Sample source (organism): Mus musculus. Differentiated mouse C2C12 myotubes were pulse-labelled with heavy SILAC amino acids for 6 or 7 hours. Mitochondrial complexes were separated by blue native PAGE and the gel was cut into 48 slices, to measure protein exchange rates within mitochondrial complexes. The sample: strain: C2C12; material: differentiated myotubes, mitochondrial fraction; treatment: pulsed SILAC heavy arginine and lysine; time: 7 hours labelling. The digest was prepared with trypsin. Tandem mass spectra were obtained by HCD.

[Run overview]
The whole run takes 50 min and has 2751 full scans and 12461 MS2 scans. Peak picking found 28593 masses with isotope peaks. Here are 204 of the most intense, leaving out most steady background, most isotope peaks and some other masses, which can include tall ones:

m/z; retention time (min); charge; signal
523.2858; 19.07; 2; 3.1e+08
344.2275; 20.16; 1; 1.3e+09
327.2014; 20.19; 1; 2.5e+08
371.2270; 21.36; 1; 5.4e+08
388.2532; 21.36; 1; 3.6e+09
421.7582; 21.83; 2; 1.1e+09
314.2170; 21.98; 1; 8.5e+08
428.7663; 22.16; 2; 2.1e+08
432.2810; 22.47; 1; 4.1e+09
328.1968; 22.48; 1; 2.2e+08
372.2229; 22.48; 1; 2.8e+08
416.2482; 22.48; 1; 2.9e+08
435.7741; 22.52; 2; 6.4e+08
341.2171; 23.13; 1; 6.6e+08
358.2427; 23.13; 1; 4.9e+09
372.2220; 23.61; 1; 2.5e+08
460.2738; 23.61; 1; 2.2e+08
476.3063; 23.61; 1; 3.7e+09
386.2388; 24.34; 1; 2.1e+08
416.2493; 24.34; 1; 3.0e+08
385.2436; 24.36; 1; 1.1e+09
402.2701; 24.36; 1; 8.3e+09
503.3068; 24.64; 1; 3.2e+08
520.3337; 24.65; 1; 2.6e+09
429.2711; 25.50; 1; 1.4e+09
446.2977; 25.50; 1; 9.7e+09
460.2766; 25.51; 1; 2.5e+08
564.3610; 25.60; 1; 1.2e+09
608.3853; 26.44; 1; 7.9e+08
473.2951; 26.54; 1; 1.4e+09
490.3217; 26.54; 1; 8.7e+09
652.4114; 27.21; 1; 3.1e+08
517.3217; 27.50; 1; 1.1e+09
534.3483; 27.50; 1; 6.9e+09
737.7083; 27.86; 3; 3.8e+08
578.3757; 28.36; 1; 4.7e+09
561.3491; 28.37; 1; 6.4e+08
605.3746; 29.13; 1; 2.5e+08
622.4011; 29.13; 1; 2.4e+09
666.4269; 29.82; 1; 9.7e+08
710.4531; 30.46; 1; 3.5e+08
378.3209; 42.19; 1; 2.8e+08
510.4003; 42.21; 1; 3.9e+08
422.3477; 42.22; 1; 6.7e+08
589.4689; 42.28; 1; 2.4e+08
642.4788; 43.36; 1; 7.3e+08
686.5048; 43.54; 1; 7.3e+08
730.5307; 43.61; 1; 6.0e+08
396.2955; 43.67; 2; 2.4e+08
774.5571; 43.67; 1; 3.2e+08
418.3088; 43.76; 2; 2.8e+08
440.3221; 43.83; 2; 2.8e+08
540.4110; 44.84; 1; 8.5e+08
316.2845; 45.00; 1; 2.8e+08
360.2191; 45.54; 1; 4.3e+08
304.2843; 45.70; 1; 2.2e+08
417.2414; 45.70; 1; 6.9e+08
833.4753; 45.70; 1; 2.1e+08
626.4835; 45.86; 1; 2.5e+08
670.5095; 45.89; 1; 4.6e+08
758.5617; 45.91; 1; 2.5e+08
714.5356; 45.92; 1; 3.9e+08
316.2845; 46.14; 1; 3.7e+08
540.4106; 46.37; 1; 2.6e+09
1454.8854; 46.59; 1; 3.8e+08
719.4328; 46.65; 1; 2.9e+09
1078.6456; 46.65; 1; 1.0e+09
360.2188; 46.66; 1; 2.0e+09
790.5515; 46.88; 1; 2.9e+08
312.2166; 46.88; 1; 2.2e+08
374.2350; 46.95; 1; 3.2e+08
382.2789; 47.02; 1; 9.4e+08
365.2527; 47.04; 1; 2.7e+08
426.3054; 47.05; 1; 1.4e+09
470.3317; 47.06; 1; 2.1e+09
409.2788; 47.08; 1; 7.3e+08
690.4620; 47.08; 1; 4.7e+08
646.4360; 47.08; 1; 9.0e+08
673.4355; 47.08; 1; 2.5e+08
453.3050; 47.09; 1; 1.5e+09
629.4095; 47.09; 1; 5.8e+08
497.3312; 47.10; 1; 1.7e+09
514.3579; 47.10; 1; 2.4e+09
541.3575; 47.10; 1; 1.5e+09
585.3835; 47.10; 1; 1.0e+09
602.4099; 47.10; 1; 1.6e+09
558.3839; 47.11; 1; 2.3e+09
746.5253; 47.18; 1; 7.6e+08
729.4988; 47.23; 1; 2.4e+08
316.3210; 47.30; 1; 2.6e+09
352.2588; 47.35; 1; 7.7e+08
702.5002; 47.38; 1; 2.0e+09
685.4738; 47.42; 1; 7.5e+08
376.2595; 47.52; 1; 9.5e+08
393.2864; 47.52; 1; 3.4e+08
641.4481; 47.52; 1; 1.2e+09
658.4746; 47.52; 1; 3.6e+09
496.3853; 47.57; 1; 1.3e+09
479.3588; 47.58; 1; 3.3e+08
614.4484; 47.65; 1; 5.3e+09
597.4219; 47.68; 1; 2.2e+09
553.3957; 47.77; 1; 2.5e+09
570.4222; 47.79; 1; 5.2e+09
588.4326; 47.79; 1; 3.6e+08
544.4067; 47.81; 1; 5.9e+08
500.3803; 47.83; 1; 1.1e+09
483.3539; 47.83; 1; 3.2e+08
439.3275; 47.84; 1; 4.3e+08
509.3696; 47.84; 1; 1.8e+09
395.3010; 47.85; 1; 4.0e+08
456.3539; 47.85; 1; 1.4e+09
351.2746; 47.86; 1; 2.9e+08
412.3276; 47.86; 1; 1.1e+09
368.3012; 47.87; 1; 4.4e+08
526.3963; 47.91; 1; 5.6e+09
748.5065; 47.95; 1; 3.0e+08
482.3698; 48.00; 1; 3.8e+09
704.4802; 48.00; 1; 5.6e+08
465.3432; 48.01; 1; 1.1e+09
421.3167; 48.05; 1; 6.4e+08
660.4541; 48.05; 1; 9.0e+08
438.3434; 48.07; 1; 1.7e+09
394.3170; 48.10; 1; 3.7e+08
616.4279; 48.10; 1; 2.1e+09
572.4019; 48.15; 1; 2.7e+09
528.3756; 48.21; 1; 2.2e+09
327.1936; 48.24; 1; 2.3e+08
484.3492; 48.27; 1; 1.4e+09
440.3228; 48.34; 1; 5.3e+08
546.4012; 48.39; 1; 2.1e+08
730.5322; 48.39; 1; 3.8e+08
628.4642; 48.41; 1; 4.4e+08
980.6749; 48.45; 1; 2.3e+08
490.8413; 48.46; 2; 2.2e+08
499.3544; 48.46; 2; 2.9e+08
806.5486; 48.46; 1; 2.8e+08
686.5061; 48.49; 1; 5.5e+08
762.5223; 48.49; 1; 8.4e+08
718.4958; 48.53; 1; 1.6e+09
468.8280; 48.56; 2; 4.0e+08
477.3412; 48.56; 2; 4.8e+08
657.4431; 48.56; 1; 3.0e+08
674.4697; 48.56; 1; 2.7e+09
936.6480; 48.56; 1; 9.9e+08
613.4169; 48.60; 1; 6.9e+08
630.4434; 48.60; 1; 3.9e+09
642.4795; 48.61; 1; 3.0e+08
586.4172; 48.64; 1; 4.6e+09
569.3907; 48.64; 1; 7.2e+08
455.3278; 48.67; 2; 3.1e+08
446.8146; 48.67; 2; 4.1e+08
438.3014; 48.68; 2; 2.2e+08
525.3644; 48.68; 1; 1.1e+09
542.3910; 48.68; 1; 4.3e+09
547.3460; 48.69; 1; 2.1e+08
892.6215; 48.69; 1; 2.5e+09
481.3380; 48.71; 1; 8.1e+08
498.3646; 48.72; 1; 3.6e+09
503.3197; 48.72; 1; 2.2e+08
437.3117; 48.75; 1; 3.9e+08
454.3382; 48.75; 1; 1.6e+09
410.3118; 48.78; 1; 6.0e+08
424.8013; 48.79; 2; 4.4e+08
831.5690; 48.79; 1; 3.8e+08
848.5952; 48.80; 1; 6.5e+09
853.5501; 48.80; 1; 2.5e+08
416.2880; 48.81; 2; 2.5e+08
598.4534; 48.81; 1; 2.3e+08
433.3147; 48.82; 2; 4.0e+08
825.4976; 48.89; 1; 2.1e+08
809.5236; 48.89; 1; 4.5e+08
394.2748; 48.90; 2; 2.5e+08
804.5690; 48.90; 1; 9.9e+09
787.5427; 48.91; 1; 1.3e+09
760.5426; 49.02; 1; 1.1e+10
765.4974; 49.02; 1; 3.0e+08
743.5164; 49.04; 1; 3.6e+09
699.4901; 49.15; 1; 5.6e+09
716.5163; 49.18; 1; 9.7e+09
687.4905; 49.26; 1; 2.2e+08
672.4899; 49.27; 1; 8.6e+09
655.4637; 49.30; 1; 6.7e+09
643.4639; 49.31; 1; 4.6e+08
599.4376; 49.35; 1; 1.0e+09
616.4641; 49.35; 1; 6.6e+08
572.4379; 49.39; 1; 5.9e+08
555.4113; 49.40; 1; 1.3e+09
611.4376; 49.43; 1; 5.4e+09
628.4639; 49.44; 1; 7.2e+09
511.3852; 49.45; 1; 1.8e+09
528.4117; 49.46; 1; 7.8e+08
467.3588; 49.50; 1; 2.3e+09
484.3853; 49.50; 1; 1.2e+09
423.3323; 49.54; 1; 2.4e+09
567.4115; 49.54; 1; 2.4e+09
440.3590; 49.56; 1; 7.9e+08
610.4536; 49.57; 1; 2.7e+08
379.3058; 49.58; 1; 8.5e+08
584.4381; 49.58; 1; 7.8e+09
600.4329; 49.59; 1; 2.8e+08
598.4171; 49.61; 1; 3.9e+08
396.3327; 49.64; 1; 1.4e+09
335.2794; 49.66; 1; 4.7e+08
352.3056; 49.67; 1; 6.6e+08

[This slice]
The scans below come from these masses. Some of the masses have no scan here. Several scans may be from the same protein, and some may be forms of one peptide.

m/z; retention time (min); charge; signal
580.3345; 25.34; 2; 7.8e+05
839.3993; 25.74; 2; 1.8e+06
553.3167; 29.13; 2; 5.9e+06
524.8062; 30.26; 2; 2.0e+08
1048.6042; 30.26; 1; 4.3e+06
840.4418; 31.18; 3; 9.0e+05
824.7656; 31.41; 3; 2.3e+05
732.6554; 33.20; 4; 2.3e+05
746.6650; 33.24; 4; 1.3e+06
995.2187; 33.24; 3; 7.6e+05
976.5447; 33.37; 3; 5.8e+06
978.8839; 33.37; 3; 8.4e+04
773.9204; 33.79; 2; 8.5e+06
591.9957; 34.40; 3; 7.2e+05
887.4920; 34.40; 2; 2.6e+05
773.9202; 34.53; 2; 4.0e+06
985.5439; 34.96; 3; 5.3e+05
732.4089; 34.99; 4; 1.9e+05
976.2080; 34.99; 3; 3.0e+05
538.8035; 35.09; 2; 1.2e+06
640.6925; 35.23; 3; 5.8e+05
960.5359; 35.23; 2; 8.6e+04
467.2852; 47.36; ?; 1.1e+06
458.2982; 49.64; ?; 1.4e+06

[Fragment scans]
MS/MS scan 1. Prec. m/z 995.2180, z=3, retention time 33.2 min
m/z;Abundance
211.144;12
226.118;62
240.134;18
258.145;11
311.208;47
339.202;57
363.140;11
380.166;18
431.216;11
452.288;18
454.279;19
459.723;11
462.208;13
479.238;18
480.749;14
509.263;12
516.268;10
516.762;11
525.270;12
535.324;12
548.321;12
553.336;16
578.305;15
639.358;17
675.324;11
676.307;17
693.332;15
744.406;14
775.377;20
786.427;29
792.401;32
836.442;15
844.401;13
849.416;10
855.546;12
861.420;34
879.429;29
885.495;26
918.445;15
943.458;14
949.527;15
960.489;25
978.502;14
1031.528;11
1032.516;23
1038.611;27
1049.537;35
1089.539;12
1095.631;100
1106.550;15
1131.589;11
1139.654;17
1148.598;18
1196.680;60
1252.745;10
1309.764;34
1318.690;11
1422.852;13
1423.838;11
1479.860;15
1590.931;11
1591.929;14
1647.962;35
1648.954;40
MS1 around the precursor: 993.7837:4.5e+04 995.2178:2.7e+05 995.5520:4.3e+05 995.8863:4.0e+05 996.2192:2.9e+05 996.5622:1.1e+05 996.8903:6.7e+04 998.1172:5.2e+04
Peaks accounted for: 454.279 y3, 639.358 y5, 786.427 y6, 885.495 y7, 1095.631 y9, 548.321 y9++, 1196.680 y10, 1309.764 y11, 1422.852 y12, 1479.860 y13, 1647.962 y15, 380.166 b3, 479.238 b4, 578.305 b5, 693.332 b6, 792.401 b7, 879.429 b8, 978.502 b9, 1049.537 b10, 525.270 b10++, 1148.598 b11, 363.140 b3-NH3, 462.208 b4-NH3, 675.324 b6-H2O, 676.307 b6-NH3, 775.377 b7-NH3, 861.420 b8-H2O, 431.216 b8-H2O++, 960.489 b9-H2O, 480.749 b9-H2O++, 1031.528 b10-H2O, 1032.516 b10-NH3, 516.268 b10-H2O++, 516.762 b10-NH3++, 1131.589 b11-NH3, 211.144 internal PI, 226.118 internal PAG, 240.134 internal SVA-H2O, 258.145 internal SVA, 339.202 internal PAGL, 452.288 internal PAGLI, 553.336 internal PAGLIT, 1648.954 y15 iso1
Candidates:
* QNHVVDVSVAVSTPAGLITPIVFNAH[Carbamidomethyl]IK, favoured, 70%

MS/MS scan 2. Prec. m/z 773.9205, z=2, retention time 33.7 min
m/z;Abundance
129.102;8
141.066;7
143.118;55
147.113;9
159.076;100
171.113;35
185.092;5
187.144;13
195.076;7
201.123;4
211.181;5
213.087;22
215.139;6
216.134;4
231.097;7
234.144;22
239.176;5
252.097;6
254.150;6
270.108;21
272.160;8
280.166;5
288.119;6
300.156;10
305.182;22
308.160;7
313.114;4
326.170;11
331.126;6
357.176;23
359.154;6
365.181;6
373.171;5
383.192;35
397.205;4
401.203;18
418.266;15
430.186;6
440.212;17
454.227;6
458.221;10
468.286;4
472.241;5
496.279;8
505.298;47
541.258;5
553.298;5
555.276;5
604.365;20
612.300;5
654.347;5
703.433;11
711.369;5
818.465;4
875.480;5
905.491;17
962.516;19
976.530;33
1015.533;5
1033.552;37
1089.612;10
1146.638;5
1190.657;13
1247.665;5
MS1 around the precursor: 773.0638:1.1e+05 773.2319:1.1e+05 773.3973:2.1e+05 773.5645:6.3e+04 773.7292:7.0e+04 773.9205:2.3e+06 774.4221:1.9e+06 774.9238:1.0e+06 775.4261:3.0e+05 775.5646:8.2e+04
Peaks accounted for: 147.113 y1, 234.144 y2, 305.182 y3, 418.266 y4, 505.298 y5, 604.365 y6, 703.433 y7, 875.480 y8, 962.516 y9, 1033.552 y10, 1146.638 y11, 171.113 b2, 300.156 b3, 401.203 b4, 129.102 y1-H2O, 216.134 y2-H2O, 1015.533 y10-H2O, 383.192 b4-H2O, 496.279 b5-H2O, 654.347 b7-H2O, 143.118 a2, 272.160 a3, 141.066 internal AS-H2O, 159.076 internal AS, 187.144 internal TI-CO, 201.123 internal SL, 213.087 internal ET-H2O, 215.139 internal TI, 231.097 internal ET, 313.114 internal ASD[Carbamidomethyl]-H2O, 331.126 internal ASD[Carbamidomethyl], 359.154 internal SD[Carbamidomethyl]V, 458.221 internal SD[Carbamidomethyl]VV
Candidates:
* GLETIASD[Carbamidomethyl]VVSLASK, uncertain, 50%
* GLE[Carbamidomethyl]TIASDVVSLASK, outside chance, 25%

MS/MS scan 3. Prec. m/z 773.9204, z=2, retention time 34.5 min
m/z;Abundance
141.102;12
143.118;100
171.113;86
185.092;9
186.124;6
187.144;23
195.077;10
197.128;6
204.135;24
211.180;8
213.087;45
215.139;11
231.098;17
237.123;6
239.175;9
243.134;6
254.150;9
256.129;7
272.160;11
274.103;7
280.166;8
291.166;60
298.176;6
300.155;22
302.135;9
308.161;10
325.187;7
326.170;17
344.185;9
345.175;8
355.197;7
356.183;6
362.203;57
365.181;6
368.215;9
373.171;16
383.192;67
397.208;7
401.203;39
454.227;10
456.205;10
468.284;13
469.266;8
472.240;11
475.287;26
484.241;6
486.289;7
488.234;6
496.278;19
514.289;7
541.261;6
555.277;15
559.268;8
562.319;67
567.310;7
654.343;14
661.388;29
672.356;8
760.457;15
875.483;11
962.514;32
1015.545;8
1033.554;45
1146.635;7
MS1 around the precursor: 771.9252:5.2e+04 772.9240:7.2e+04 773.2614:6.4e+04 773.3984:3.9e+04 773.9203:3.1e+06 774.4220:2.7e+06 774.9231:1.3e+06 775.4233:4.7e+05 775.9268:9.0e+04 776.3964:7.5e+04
Peaks accounted for: -
Candidates: unidentified

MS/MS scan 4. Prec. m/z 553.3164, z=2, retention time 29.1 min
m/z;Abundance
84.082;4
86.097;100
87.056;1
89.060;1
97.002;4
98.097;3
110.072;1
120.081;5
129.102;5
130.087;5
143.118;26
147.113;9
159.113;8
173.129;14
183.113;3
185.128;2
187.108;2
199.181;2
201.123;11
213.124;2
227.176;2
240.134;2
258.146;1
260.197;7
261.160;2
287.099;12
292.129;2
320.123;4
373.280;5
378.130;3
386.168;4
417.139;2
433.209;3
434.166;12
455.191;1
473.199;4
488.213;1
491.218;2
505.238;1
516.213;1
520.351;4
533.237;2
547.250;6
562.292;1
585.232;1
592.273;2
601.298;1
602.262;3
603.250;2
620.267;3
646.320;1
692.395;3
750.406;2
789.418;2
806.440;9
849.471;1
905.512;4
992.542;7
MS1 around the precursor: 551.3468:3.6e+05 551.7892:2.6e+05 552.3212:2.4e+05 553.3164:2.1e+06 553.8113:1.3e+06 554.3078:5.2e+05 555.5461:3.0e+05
Peaks accounted for: 147.113 y1, 260.197 y2, 373.280 y3, 520.351 y4, 692.395 y5, 806.440 y6, 905.512 y7, 992.542 y8, 201.123 b2, 129.102 y1-H2O, 130.087 y1-NH3, 789.418 y6-NH3, 183.113 b2-H2O, 173.129 a2, 159.113 internal SV-CO, 187.108 internal SV, 199.181 internal II-CO, 227.176 internal II, 261.160 internal FI, 287.099 internal ND[Carbamidomethyl], 292.129 internal D[Carbamidomethyl]F-CO, 320.123 internal D[Carbamidomethyl]F, 386.168 internal VND[Carbamidomethyl], 433.209 internal D[Carbamidomethyl]FI, 434.166 internal ND[Carbamidomethyl]F, 473.199 internal SVND[Carbamidomethyl], 533.237 internal VND[Carbamidomethyl]F, 547.250 internal ND[Carbamidomethyl]FI, 84.082 immonium K-NH3, 86.097 immonium L/I, 87.056 immonium N, 120.081 immonium F
Candidates:
* ISVND[Carbamidomethyl]FIIK, probable, 90%

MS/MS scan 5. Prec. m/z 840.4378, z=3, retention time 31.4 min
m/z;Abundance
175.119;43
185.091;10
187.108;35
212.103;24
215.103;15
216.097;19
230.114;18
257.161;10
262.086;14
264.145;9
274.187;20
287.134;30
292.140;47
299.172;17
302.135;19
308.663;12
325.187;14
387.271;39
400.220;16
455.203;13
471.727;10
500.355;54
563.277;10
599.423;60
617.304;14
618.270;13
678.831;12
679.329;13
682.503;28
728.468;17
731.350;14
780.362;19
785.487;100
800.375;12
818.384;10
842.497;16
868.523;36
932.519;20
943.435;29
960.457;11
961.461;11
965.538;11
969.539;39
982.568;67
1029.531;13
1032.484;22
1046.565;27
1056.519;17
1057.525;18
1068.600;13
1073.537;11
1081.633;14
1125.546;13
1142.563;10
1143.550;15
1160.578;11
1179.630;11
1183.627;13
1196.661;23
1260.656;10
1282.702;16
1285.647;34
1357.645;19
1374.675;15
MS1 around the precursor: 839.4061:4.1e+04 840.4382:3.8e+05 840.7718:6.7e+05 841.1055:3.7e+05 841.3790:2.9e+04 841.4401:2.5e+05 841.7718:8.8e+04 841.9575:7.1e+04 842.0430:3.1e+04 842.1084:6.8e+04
Peaks accounted for: 175.119 y1, 274.187 y2, 387.271 y3, 500.355 y4, 599.423 y5, 728.468 y6, 785.487 y7, 932.519 y8, 1046.565 y9, 1260.656 y11, 230.114 b2, 960.457 b7, 1073.537 b8, 1160.578 b9, 1374.675 b11, 257.161 y2-NH3, 868.523 y8-CH4SO, 982.568 y9-CH4SO, 1029.531 y9-NH3, 1081.633 y10-CH4SO, 1196.661 y11-CH4SO, 212.103 b2-H2O, 325.187 b3-H2O, 617.304 b5-NH3, 308.663 b5-H2O++, 780.362 b6-NH3, 943.435 b7-NH3, 471.727 b7-H2O++, 1056.519 b8-NH3, 1142.563 b9-H2O, 1143.550 b9-NH3, 1357.645 b11-NH3, 678.831 b11-H2O++, 679.329 b11-NH3++, 187.108 internal SV, 215.103 internal VD, 262.086 internal NM[Oxidation], 264.145 internal PH[Carbamidomethyl]-CO, 292.140 internal PH[Carbamidomethyl], 302.135 internal SVD, 455.203 internal PH[Carbamidomethyl]Y, 618.270 internal PH[Carbamidomethyl]YY, 731.350 internal PH[Carbamidomethyl]YYL, 818.384 internal PH[Carbamidomethyl]YYLS, 961.461 b7 iso1, 1057.525 b8-NH3 iso1
Candidates:
* QTIPH[Carbamidomethyl]YYLSVDVNM[Oxidation]GEVLLVR, favoured, 70%

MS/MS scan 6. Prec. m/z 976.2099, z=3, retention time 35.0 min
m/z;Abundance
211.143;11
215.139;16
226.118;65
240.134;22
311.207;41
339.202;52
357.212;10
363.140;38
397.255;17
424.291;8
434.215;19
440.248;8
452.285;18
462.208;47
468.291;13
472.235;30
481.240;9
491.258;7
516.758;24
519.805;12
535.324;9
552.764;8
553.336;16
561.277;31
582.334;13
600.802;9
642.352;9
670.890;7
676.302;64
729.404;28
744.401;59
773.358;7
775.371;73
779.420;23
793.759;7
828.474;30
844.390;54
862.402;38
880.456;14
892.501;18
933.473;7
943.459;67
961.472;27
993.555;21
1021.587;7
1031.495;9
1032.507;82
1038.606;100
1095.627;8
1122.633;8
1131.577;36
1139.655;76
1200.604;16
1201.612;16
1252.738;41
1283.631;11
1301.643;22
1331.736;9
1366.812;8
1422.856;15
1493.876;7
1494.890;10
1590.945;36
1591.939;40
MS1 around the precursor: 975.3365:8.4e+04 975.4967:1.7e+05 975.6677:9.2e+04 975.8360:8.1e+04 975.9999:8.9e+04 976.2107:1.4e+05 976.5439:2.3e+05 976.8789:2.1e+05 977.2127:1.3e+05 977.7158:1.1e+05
Peaks accounted for: 397.255 y3, 468.291 y4, 582.334 y5, 729.404 y6, 828.474 y7, 1038.606 y9, 519.805 y9++, 1139.655 y10, 1252.738 y11, 1422.856 y13, 1493.876 y14, 1590.945 y15, 1021.587 y9-NH3, 1122.633 y10-NH3, 363.140 b3-NH3, 462.208 b4-NH3, 561.277 b5-NH3, 676.302 b6-NH3, 775.371 b7-NH3, 862.402 b8-NH3, 961.472 b9-NH3, 481.240 b9-NH3++, 1032.507 b10-NH3, 516.758 b10-NH3++, 1131.577 b11-NH3, 211.143 internal PI, 215.139 internal IT, 226.118 internal PAG, 339.202 internal PAGL, 357.212 internal VSVA, 452.285 internal PAGLI, 553.336 internal PAGLIT, 1494.890 y14 iso1, 1591.939 y15 iso1
Candidates:
* QNHVVDVSVAVSTPAGLITPIVFNAHIK, probable, 90%

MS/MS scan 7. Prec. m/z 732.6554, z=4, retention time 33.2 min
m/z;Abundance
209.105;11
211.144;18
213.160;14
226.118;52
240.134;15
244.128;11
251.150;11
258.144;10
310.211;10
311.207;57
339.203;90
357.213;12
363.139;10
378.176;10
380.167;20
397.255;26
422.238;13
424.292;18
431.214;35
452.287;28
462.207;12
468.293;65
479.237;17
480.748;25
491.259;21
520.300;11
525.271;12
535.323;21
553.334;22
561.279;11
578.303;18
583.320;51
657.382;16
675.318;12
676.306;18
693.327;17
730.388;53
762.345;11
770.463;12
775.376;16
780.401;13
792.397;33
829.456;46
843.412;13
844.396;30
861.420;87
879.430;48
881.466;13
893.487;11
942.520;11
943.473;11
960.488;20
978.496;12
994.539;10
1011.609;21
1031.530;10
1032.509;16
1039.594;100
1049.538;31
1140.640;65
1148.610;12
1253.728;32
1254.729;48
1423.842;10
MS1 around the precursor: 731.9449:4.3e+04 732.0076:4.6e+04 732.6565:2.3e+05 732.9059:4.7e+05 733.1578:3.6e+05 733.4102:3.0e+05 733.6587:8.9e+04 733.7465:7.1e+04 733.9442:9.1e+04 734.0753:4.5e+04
Relative to scan 6, this peptide measures about 0.98 Da heavier. The peaks in common include that scan's y3 and y4. Moved by the same mass, divided by the ion's charge: that scan's y5 to 583.320, y6 to 730.388, y7 to 829.456, y9 to 1039.594, y9++ to 520.300.
Peaks accounted for: 397.255 y3, 468.293 y4, 583.320 y5, 730.388 y6, 829.456 y7, 1039.594 y9, 520.300 y9++, 1140.640 y10, 1253.728 y11, 1423.842 y13, 380.167 b3, 479.237 b4, 578.303 b5, 693.327 b6, 792.397 b7, 879.430 b8, 978.496 b9, 1049.538 b10, 525.271 b10++, 1148.610 b11, 363.139 b3-NH3, 462.207 b4-NH3, 561.279 b5-NH3, 675.318 b6-H2O, 676.306 b6-NH3, 775.376 b7-NH3, 861.420 b8-H2O, 431.214 b8-H2O++, 960.488 b9-H2O, 480.748 b9-H2O++, 1031.530 b10-H2O, 1032.509 b10-NH3, 209.105 internal AH, 211.144 internal PI, 213.160 internal IV, 226.118 internal PAG, 240.134 internal SVA-H2O, 251.150 internal HI, 258.144 internal SVA, 310.211 internal PIV, 339.203 internal PAGL, 357.213 internal VSVA, 452.287 internal PAGLI, 553.334 internal PAGLIT, 1254.729 y11 iso1
Candidates:
* QNHVVDVSVAVSTPAGLITPIVFN[Deamidated]AHIK, secure, 99%

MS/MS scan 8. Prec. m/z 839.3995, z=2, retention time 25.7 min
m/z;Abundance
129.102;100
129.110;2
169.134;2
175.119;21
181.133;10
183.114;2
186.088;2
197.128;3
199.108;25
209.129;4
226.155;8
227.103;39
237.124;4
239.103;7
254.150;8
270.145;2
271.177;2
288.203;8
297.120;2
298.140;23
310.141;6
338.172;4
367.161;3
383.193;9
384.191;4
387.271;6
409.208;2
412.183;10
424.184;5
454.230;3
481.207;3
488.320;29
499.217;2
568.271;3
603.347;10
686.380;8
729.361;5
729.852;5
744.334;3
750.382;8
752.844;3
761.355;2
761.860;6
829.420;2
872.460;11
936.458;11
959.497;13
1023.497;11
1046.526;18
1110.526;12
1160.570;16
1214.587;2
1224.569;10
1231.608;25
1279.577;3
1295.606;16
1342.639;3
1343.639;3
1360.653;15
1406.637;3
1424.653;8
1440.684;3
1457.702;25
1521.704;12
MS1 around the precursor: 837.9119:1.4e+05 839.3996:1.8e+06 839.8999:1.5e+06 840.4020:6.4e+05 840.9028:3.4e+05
Peaks accounted for: 175.119 y1, 288.203 y2, 387.271 y3, 488.320 y4, 603.347 y5, 750.382 y6, 936.458 y7, 1023.497 y8, 1110.526 y9, 1224.569 y10, 1295.606 y11, 1424.653 y12, 1521.704 y13, 761.355 y13++, 254.150 b2, 383.193 b3, 454.230 b4, 568.271 b5, 271.177 y2-NH3, 686.380 y6-CH4SO, 872.460 y7-CH4SO, 959.497 y8-CH4SO, 1046.526 y9-CH4SO, 1160.570 y10-CH4SO, 1231.608 y11-CH4SO, 1360.653 y12-CH4SO, 1406.637 y12-H2O, 1457.702 y13-CH4SO, 752.844 y13-NH3++, 129.102 a1, 226.155 a2, 186.088 internal AN, 199.108 internal PE-CO, 227.103 internal PE, 298.140 internal PEA, 412.183 internal PEAN, 499.217 internal PEANS
Candidates:
* [Carbamidomethyl]-VPEANSSWM[Oxidation]DTVIR, probable, 85%

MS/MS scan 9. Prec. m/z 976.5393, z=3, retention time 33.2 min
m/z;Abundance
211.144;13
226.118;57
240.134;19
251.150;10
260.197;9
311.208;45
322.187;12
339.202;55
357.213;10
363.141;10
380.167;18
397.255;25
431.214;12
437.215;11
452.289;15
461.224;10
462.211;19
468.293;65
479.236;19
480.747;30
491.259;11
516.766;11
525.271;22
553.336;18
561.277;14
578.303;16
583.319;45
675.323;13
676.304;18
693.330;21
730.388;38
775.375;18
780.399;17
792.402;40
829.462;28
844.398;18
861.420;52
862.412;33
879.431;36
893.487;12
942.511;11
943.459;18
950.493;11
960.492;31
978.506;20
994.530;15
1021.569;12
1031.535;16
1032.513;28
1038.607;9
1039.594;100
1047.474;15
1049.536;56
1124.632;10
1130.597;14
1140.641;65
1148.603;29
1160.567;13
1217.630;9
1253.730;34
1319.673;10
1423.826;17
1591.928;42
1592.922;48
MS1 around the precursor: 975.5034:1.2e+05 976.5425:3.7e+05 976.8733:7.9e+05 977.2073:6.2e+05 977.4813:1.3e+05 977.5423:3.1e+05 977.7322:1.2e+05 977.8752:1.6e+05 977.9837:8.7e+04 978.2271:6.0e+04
Same neutral mass as scan 7, in a different charge state and at about the same time. Recurring here: scan 7's y4, y5, y6, y7, y9, y10, y11 and y13.
Peaks accounted for: 260.197 y2, 397.255 y3, 468.293 y4, 583.319 y5, 730.388 y6, 829.462 y7, 1039.594 y9, 1140.641 y10, 1253.730 y11, 1423.826 y13, 1591.928 y15, 380.167 b3, 479.236 b4, 578.303 b5, 693.330 b6, 792.402 b7, 879.431 b8, 978.506 b9, 1049.536 b10, 525.271 b10++, 1148.603 b11, 363.141 b3-NH3, 461.224 b4-H2O, 462.211 b4-NH3, 561.277 b5-NH3, 675.323 b6-H2O, 676.304 b6-NH3, 775.375 b7-NH3, 861.420 b8-H2O, 862.412 b8-NH3, 431.214 b8-H2O++, 960.492 b9-H2O, 480.747 b9-H2O++, 1031.535 b10-H2O, 1032.513 b10-NH3, 1130.597 b11-H2O, 1217.630 b12-H2O, 211.144 internal PI, 226.118 internal PAG, 251.150 internal HI, 322.187 internal AHI, 339.202 internal PAGL, 357.213 internal VSVA, 437.215 internal N[Deamidated]AHI, 452.289 internal PAGLI, 553.336 internal PAGLIT, 1592.922 y15 iso1
Candidates:
* QNHVVDVSVAVSTPAGLITPIVFN[Deamidated]AHIK, secure, 99%

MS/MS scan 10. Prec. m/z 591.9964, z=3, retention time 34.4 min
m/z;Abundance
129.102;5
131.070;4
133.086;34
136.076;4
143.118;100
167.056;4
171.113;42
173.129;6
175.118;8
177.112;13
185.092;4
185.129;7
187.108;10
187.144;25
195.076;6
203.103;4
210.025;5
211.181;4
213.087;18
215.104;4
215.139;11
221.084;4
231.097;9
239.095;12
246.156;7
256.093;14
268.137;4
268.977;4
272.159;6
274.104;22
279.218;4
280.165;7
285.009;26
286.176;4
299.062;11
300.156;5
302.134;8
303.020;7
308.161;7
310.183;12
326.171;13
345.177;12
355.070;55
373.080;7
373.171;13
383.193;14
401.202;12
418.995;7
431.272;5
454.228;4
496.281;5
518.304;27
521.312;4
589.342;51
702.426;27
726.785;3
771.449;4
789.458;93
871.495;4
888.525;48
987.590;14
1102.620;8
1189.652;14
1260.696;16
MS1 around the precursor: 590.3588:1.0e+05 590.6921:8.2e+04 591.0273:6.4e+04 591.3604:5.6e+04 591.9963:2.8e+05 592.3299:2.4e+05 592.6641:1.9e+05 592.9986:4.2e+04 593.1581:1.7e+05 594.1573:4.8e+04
Peaks accounted for: 175.118 y1, 246.156 y2, 431.272 y3, 518.304 y4, 589.342 y5, 702.426 y6, 789.458 y7, 888.525 y8, 987.590 y9, 1102.620 y10, 1189.652 y11, 1260.696 y12, 171.113 b2, 300.156 b3, 401.202 b4, 771.449 y7-H2O, 871.495 y8-NH3, 383.193 b4-H2O, 496.281 b5-H2O, 143.118 a2, 272.159 a3, 185.129 internal IA, 187.108 internal VS, 187.144 internal TI-CO, 203.103 internal ET-CO, 213.087 internal ET-H2O, 215.104 internal DV, 215.139 internal TI, 231.097 internal ET, 256.093 internal ASD-H2O, 274.104 internal ASD, 286.176 internal TIA, 302.134 internal SDV, 373.171 internal ASDV
Candidates:
* GLETIASDVVSLASK[Carbamidomethyl]AR, probable, 90%

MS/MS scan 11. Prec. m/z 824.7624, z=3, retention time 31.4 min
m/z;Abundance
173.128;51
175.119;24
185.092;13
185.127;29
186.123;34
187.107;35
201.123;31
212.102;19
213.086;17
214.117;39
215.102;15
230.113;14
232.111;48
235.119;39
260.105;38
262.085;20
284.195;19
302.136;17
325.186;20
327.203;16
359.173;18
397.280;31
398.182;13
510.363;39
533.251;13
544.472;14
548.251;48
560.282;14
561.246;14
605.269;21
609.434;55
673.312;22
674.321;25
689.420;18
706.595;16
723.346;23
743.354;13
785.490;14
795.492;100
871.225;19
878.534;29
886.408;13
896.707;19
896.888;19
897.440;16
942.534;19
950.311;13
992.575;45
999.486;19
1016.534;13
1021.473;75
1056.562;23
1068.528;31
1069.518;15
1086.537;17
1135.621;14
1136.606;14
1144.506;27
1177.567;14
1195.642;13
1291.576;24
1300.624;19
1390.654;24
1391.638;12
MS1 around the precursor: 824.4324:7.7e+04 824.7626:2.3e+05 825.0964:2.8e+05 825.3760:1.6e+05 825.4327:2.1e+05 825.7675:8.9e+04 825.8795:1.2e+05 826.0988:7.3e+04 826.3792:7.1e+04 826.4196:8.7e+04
Peaks accounted for: 185.127 y1, 284.195 y2, 397.280 y3, 510.363 y4, 609.434 y5, 795.492 y7, 942.534 y8, 1056.562 y9, 230.113 b2, 1016.534 b8, 878.534 y8-CH4SO, 992.575 y9-CH4SO, 212.102 b2-H2O, 213.086 b2-NH3, 325.186 b3-H2O, 560.282 b5-NH3, 723.346 b6-NH3, 886.408 b7-NH3, 999.486 b8-NH3, 1086.537 b9-NH3, 1300.624 b11-NH3, 302.136 internal SVD, 398.182 internal PHY, 561.246 internal PHYY
Candidates:
* QTIPHYYLSVDVNM[Oxidation]GEVLLVR[Label:13C(6)15N(4)], probable, 90%

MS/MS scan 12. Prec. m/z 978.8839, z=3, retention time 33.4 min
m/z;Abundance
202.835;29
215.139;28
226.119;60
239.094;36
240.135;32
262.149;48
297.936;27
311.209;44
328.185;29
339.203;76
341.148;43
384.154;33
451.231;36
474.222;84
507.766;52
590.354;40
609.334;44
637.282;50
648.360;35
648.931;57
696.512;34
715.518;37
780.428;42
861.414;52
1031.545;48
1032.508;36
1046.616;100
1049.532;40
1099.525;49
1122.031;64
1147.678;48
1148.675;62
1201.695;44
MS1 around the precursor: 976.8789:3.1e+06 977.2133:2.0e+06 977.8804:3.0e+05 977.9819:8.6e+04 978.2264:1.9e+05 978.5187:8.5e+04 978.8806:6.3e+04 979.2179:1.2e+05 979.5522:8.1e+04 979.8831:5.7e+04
Relative to scan 6, this peptide measures about 8.02 Da heavier. Moved by the same mass: that scan's y5 to 590.354, y9 to 1046.616, y10 to 1147.678.
Peaks accounted for: 590.354 y5, 1046.616 y9, 1147.678 y10, 1049.532 b10, 861.414 b8-H2O, 1031.545 b10-H2O, 1032.508 b10-NH3, 226.119 internal PAG, 339.203 internal PAGL, 451.231 internal HVVD, 1148.675 y10 iso1
Candidates:
* QNHVVDVSVAVSTPAGLITPIVFNAHIK[Label:13C(6)15N(2)], uncertain, 60%

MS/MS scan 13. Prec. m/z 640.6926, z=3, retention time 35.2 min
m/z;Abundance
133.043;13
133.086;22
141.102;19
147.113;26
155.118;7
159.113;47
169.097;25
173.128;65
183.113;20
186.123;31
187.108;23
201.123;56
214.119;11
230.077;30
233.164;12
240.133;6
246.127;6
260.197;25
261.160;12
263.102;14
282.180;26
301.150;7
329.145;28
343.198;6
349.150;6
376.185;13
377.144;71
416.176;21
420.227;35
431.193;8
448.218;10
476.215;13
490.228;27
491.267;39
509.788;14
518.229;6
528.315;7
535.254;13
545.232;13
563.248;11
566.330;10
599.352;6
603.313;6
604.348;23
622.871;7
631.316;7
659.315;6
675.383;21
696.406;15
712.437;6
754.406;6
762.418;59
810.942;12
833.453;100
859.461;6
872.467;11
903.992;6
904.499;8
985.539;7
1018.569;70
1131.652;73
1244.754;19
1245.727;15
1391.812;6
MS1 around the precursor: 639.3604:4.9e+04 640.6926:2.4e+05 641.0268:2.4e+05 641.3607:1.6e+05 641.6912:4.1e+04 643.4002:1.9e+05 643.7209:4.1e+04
Against scan 4, the neutral mass is about 814.44 Da heavier. Shared peaks include that scan's b2, y1 and y2.
Peaks accounted for: 147.113 y1, 260.197 y2, 420.227 y3, 491.267 y4, 604.348 y5, 675.383 y6, 762.418 y7, 833.453 y8, 1018.569 y9, 509.788 y9++, 1131.652 y10, 566.330 y10++, 622.871 y11++, 1391.812 y12, 696.406 y12++, 810.942 y14++, 903.992 y16++, 201.123 b2, 183.113 b2-H2O, 282.180 b3-H2O, 173.128 a2, 159.113 internal SV-CO, 169.097 internal SV-H2O, 186.123 internal VN-CO, 187.108 internal SV, 214.119 internal VN, 230.077 internal ND, 233.164 internal FI-CO, 261.160 internal FI, 263.102 internal DF, 301.150 internal SVN, 329.145 internal VND, 343.198 internal ASAL, 376.185 internal DFI, 377.144 internal NDF, 416.176 internal SVND, 476.215 internal VNDF, 490.228 internal NDFI, 133.043 immonium C(cam), 904.499 y16++ iso1
Candidates:
* ISVNDFIIK[Carbamidomethyl]ASALAC[Carbamidomethyl]LK, probable, 90%

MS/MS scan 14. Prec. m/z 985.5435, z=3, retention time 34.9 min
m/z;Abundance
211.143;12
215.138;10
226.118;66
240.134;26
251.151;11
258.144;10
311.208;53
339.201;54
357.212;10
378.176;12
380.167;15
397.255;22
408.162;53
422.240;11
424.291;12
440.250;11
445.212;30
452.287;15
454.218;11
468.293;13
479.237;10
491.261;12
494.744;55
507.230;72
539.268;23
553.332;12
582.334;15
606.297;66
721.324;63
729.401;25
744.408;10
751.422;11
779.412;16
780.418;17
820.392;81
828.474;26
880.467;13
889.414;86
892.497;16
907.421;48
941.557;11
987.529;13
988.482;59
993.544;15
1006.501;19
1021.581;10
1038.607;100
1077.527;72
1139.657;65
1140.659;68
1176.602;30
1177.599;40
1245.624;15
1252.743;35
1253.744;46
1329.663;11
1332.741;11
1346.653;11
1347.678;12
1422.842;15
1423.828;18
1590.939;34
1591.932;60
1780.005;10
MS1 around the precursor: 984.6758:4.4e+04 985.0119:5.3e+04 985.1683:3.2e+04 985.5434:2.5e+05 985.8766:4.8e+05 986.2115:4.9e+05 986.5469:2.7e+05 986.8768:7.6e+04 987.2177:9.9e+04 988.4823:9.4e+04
Compared with scan 6, this peptide measures about 28.00 Da heavier. Recurring here: that scan's y5, y6, y7, y9, y10, y11, y13 and y15.
Peaks accounted for: 397.255 y3, 468.293 y4, 582.334 y5, 729.401 y6, 828.474 y7, 941.557 y8, 1038.607 y9, 1139.657 y10, 1252.743 y11, 1422.842 y13, 1590.939 y15, 408.162 b3, 507.230 b4, 606.297 b5, 721.324 b6, 820.392 b7, 907.421 b8, 454.218 b8++, 1006.501 b9, 1077.527 b10, 539.268 b10++, 1176.602 b11, 1021.581 y9-NH3, 889.414 b8-H2O, 445.212 b8-H2O++, 988.482 b9-H2O, 494.744 b9-H2O++, 1245.624 b12-H2O, 1346.653 b13-H2O, 380.167 a3, 479.237 a4, 211.143 internal PI, 215.138 internal IT, 226.118 internal PAG, 240.134 internal SVA-H2O, 251.151 internal HI, 258.144 internal SVA, 339.201 internal PAGL, 357.212 internal VSVA, 452.287 internal PAGLI, 553.332 internal PAGLIT, 1140.659 y10 iso1, 1177.599 b11 iso1, 1253.744 y11 iso1, 1591.932 y15 iso1
Candidates:
* [Formyl]-QNHVVDVSVAVSTPAGLITPIVFNAHIK, probable, 90%

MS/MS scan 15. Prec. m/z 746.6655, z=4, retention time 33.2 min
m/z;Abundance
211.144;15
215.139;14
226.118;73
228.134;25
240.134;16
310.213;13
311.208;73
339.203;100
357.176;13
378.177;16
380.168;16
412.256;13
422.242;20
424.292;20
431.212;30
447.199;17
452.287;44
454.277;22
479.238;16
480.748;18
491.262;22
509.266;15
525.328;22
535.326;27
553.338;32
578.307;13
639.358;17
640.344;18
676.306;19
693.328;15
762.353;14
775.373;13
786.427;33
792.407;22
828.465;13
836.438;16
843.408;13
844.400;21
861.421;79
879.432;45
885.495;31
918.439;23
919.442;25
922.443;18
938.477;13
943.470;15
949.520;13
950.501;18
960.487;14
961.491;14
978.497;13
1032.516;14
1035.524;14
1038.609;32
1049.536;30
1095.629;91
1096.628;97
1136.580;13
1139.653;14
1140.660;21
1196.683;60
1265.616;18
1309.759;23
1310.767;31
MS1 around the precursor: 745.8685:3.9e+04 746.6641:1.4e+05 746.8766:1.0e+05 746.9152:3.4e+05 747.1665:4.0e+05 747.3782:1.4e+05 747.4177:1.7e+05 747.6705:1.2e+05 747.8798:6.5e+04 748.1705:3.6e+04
Compared with scan 6, the neutral mass is about 57.03 Da heavier. Shifted by that mass: scan 6's y3 to 454.277, y5 to 639.358, y6 to 786.427, y7 to 885.495, y9 to 1095.629.
Peaks accounted for: 454.277 y3, 639.358 y5, 786.427 y6, 885.495 y7, 1095.629 y9, 1196.683 y10, 1309.759 y11, 1096.628 y21++, 380.168 b3, 479.238 b4, 578.307 b5, 693.328 b6, 792.407 b7, 879.432 b8, 978.497 b9, 1049.536 b10, 676.306 b6-NH3, 775.373 b7-NH3, 861.421 b8-H2O, 431.212 b8-H2O++, 960.487 b9-H2O, 480.748 b9-H2O++, 1032.516 b10-NH3, 950.501 a9, 211.144 internal PI, 215.139 internal IT, 226.118 internal PAG, 310.213 internal PIV, 339.203 internal PAGL, 357.176 internal STPA, 452.287 internal PAGLI, 553.338 internal PAGLIT, 961.491 b9-H2O iso1, 1310.767 y11 iso1
Candidates:
* QNHVVDVSVAVSTPAGLITPIVFNAH[Carbamidomethyl]IK, favoured, 70%

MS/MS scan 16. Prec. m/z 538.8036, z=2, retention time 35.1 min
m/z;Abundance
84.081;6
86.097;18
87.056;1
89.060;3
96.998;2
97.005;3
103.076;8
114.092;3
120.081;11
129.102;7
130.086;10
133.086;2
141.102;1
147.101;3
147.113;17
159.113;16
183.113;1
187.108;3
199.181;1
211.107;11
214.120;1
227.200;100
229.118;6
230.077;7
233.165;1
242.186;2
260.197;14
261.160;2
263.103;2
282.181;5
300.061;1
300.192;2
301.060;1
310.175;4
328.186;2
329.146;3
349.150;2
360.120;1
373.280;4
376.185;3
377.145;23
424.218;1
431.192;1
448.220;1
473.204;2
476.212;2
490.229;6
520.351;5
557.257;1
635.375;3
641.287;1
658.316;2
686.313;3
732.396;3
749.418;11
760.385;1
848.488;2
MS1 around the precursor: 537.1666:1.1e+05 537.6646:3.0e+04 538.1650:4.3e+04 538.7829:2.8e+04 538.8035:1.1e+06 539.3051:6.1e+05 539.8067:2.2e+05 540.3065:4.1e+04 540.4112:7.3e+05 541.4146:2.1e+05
Compared with scan 4, this peptide measures about 29.03 Da lighter. The peaks in common include scan 4's y1, y2, y3 and y4.
Peaks accounted for: 147.113 y1, 260.197 y2, 373.280 y3, 520.351 y4, 635.375 y5, 749.418 y6, 848.488 y7, 229.118 b2, 328.186 b3, 557.257 b5, 129.102 y1-H2O, 130.086 y1-NH3, 242.186 y2-H2O, 732.396 y6-NH3, 211.107 b2-H2O, 310.175 b3-H2O, 424.218 b4-H2O, 686.313 b6-H2O, 114.092 a1, 300.192 a3, 329.146 internal VND, 376.185 internal DFI, 377.145 internal NDF, 476.212 internal VNDF, 490.229 internal NDFI, 84.081 immonium K-NH3, 86.097 immonium L/I, 87.056 immonium N, 120.081 immonium F
Candidates:
* [Formyl]-ISVNDFIIK, favoured, 70%
* IS[Formyl]VNDFIIK, outside chance, 20%

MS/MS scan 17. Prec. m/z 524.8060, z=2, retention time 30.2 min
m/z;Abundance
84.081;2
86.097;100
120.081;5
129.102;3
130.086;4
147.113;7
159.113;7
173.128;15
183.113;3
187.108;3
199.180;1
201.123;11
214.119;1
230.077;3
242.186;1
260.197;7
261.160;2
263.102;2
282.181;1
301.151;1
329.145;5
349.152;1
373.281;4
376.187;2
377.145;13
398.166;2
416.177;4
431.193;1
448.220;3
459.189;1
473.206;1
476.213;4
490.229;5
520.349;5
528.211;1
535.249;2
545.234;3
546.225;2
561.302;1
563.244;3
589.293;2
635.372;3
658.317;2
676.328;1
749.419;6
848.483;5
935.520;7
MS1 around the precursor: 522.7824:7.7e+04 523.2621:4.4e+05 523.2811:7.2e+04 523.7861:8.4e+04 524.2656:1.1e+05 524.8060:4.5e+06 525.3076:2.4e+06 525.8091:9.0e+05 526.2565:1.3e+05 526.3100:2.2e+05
Compared with scan 4, the neutral mass is about 57.02 Da lighter. Recurring here: scan 4's b2, y1, y2, y3 and y4. Shifted by that mass: that scan's y5 to 635.372, y6 to 749.419, y7 to 848.483, y8 to 935.520.
Peaks accounted for: 147.113 y1, 260.197 y2, 373.281 y3, 520.349 y4, 635.372 y5, 749.419 y6, 848.483 y7, 935.520 y8, 201.123 b2, 676.328 b6, 129.102 y1-H2O, 130.086 y1-NH3, 242.186 y2-H2O, 183.113 b2-H2O, 282.181 b3-H2O, 658.317 b6-H2O, 173.128 a2, 159.113 internal SV-CO, 187.108 internal SV, 214.119 internal VN, 230.077 internal ND, 261.160 internal FI, 263.102 internal DF, 301.151 internal SVN, 329.145 internal VND, 376.187 internal DFI, 377.145 internal NDF, 416.177 internal SVND, 476.213 internal VNDF, 490.229 internal NDFI, 84.081 immonium K-NH3, 86.097 immonium L/I, 120.081 immonium F
Candidates:
* ISVNDFIIK, secure, 99%

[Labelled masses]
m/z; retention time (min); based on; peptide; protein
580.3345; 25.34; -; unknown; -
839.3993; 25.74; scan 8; [Carbamidomethyl]-VPEANSSWM[Oxidation]DTVIR; Dlat
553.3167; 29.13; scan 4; ISVND[Carbamidomethyl]FIIK; Dlat
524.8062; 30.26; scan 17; ISVNDFIIK; Dlat
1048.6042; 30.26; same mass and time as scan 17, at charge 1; ISVNDFIIK; Dlat
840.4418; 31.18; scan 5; QTIPH[Carbamidomethyl]YYLSVDVNM[Oxidation]GEVLLVR (uncertain); Dlat, if the peptide is right
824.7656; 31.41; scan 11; QTIPHYYLSVDVNM[Oxidation]GEVLLVR[Label:13C(6)15N(4)]; Dlat
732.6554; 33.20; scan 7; QNHVVDVSVAVSTPAGLITPIVFN[Deamidated]AHIK; Dlat
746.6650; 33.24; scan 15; QNHVVDVSVAVSTPAGLITPIVFNAH[Carbamidomethyl]IK (uncertain); Dlat, if the peptide is right
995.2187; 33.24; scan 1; QNHVVDVSVAVSTPAGLITPIVFNAH[Carbamidomethyl]IK (uncertain); Dlat, if the peptide is right
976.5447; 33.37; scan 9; QNHVVDVSVAVSTPAGLITPIVFN[Deamidated]AHIK; Dlat
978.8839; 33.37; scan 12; QNHVVDVSVAVSTPAGLITPIVFNAHIK[Label:13C(6)15N(2)] (uncertain); Dlat, if the peptide is right
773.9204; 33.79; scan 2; GLETIASD[Carbamidomethyl]VVSLASK (only a guess); Dlat, if the peptide is right
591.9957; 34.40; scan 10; GLETIASDVVSLASK[Carbamidomethyl]AR; Dlat
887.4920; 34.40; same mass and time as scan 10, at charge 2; GLETIASDVVSLASK[Carbamidomethyl]AR; Dlat
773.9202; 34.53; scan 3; unknown; -
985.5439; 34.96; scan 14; [Formyl]-QNHVVDVSVAVSTPAGLITPIVFNAHIK; Dlat
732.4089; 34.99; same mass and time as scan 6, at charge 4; QNHVVDVSVAVSTPAGLITPIVFNAHIK; Dlat
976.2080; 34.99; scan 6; QNHVVDVSVAVSTPAGLITPIVFNAHIK; Dlat
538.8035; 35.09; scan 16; [Formyl]-ISVNDFIIK (site uncertain); Dlat
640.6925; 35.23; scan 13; ISVNDFIIK[Carbamidomethyl]ASALAC[Carbamidomethyl]LK; Dlat
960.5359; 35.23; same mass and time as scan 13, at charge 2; ISVNDFIIK[Carbamidomethyl]ASALAC[Carbamidomethyl]LK; Dlat
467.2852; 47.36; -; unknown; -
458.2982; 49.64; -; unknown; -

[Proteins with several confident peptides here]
- Scans 4, 6, 7, 8, 9, 10, 11, 13, 14, 16 and 17: 6 peptides of Dihydrolipoyllysine-residue acetyltransferase component of pyruvate dehydrogenase complex, mitochondrial (Dlat, Q8BMF4). These scans cover residues 436-456 and 469-544 of its 642 residues. Scans 1, 2, 5, 12 and 15 may belong here too.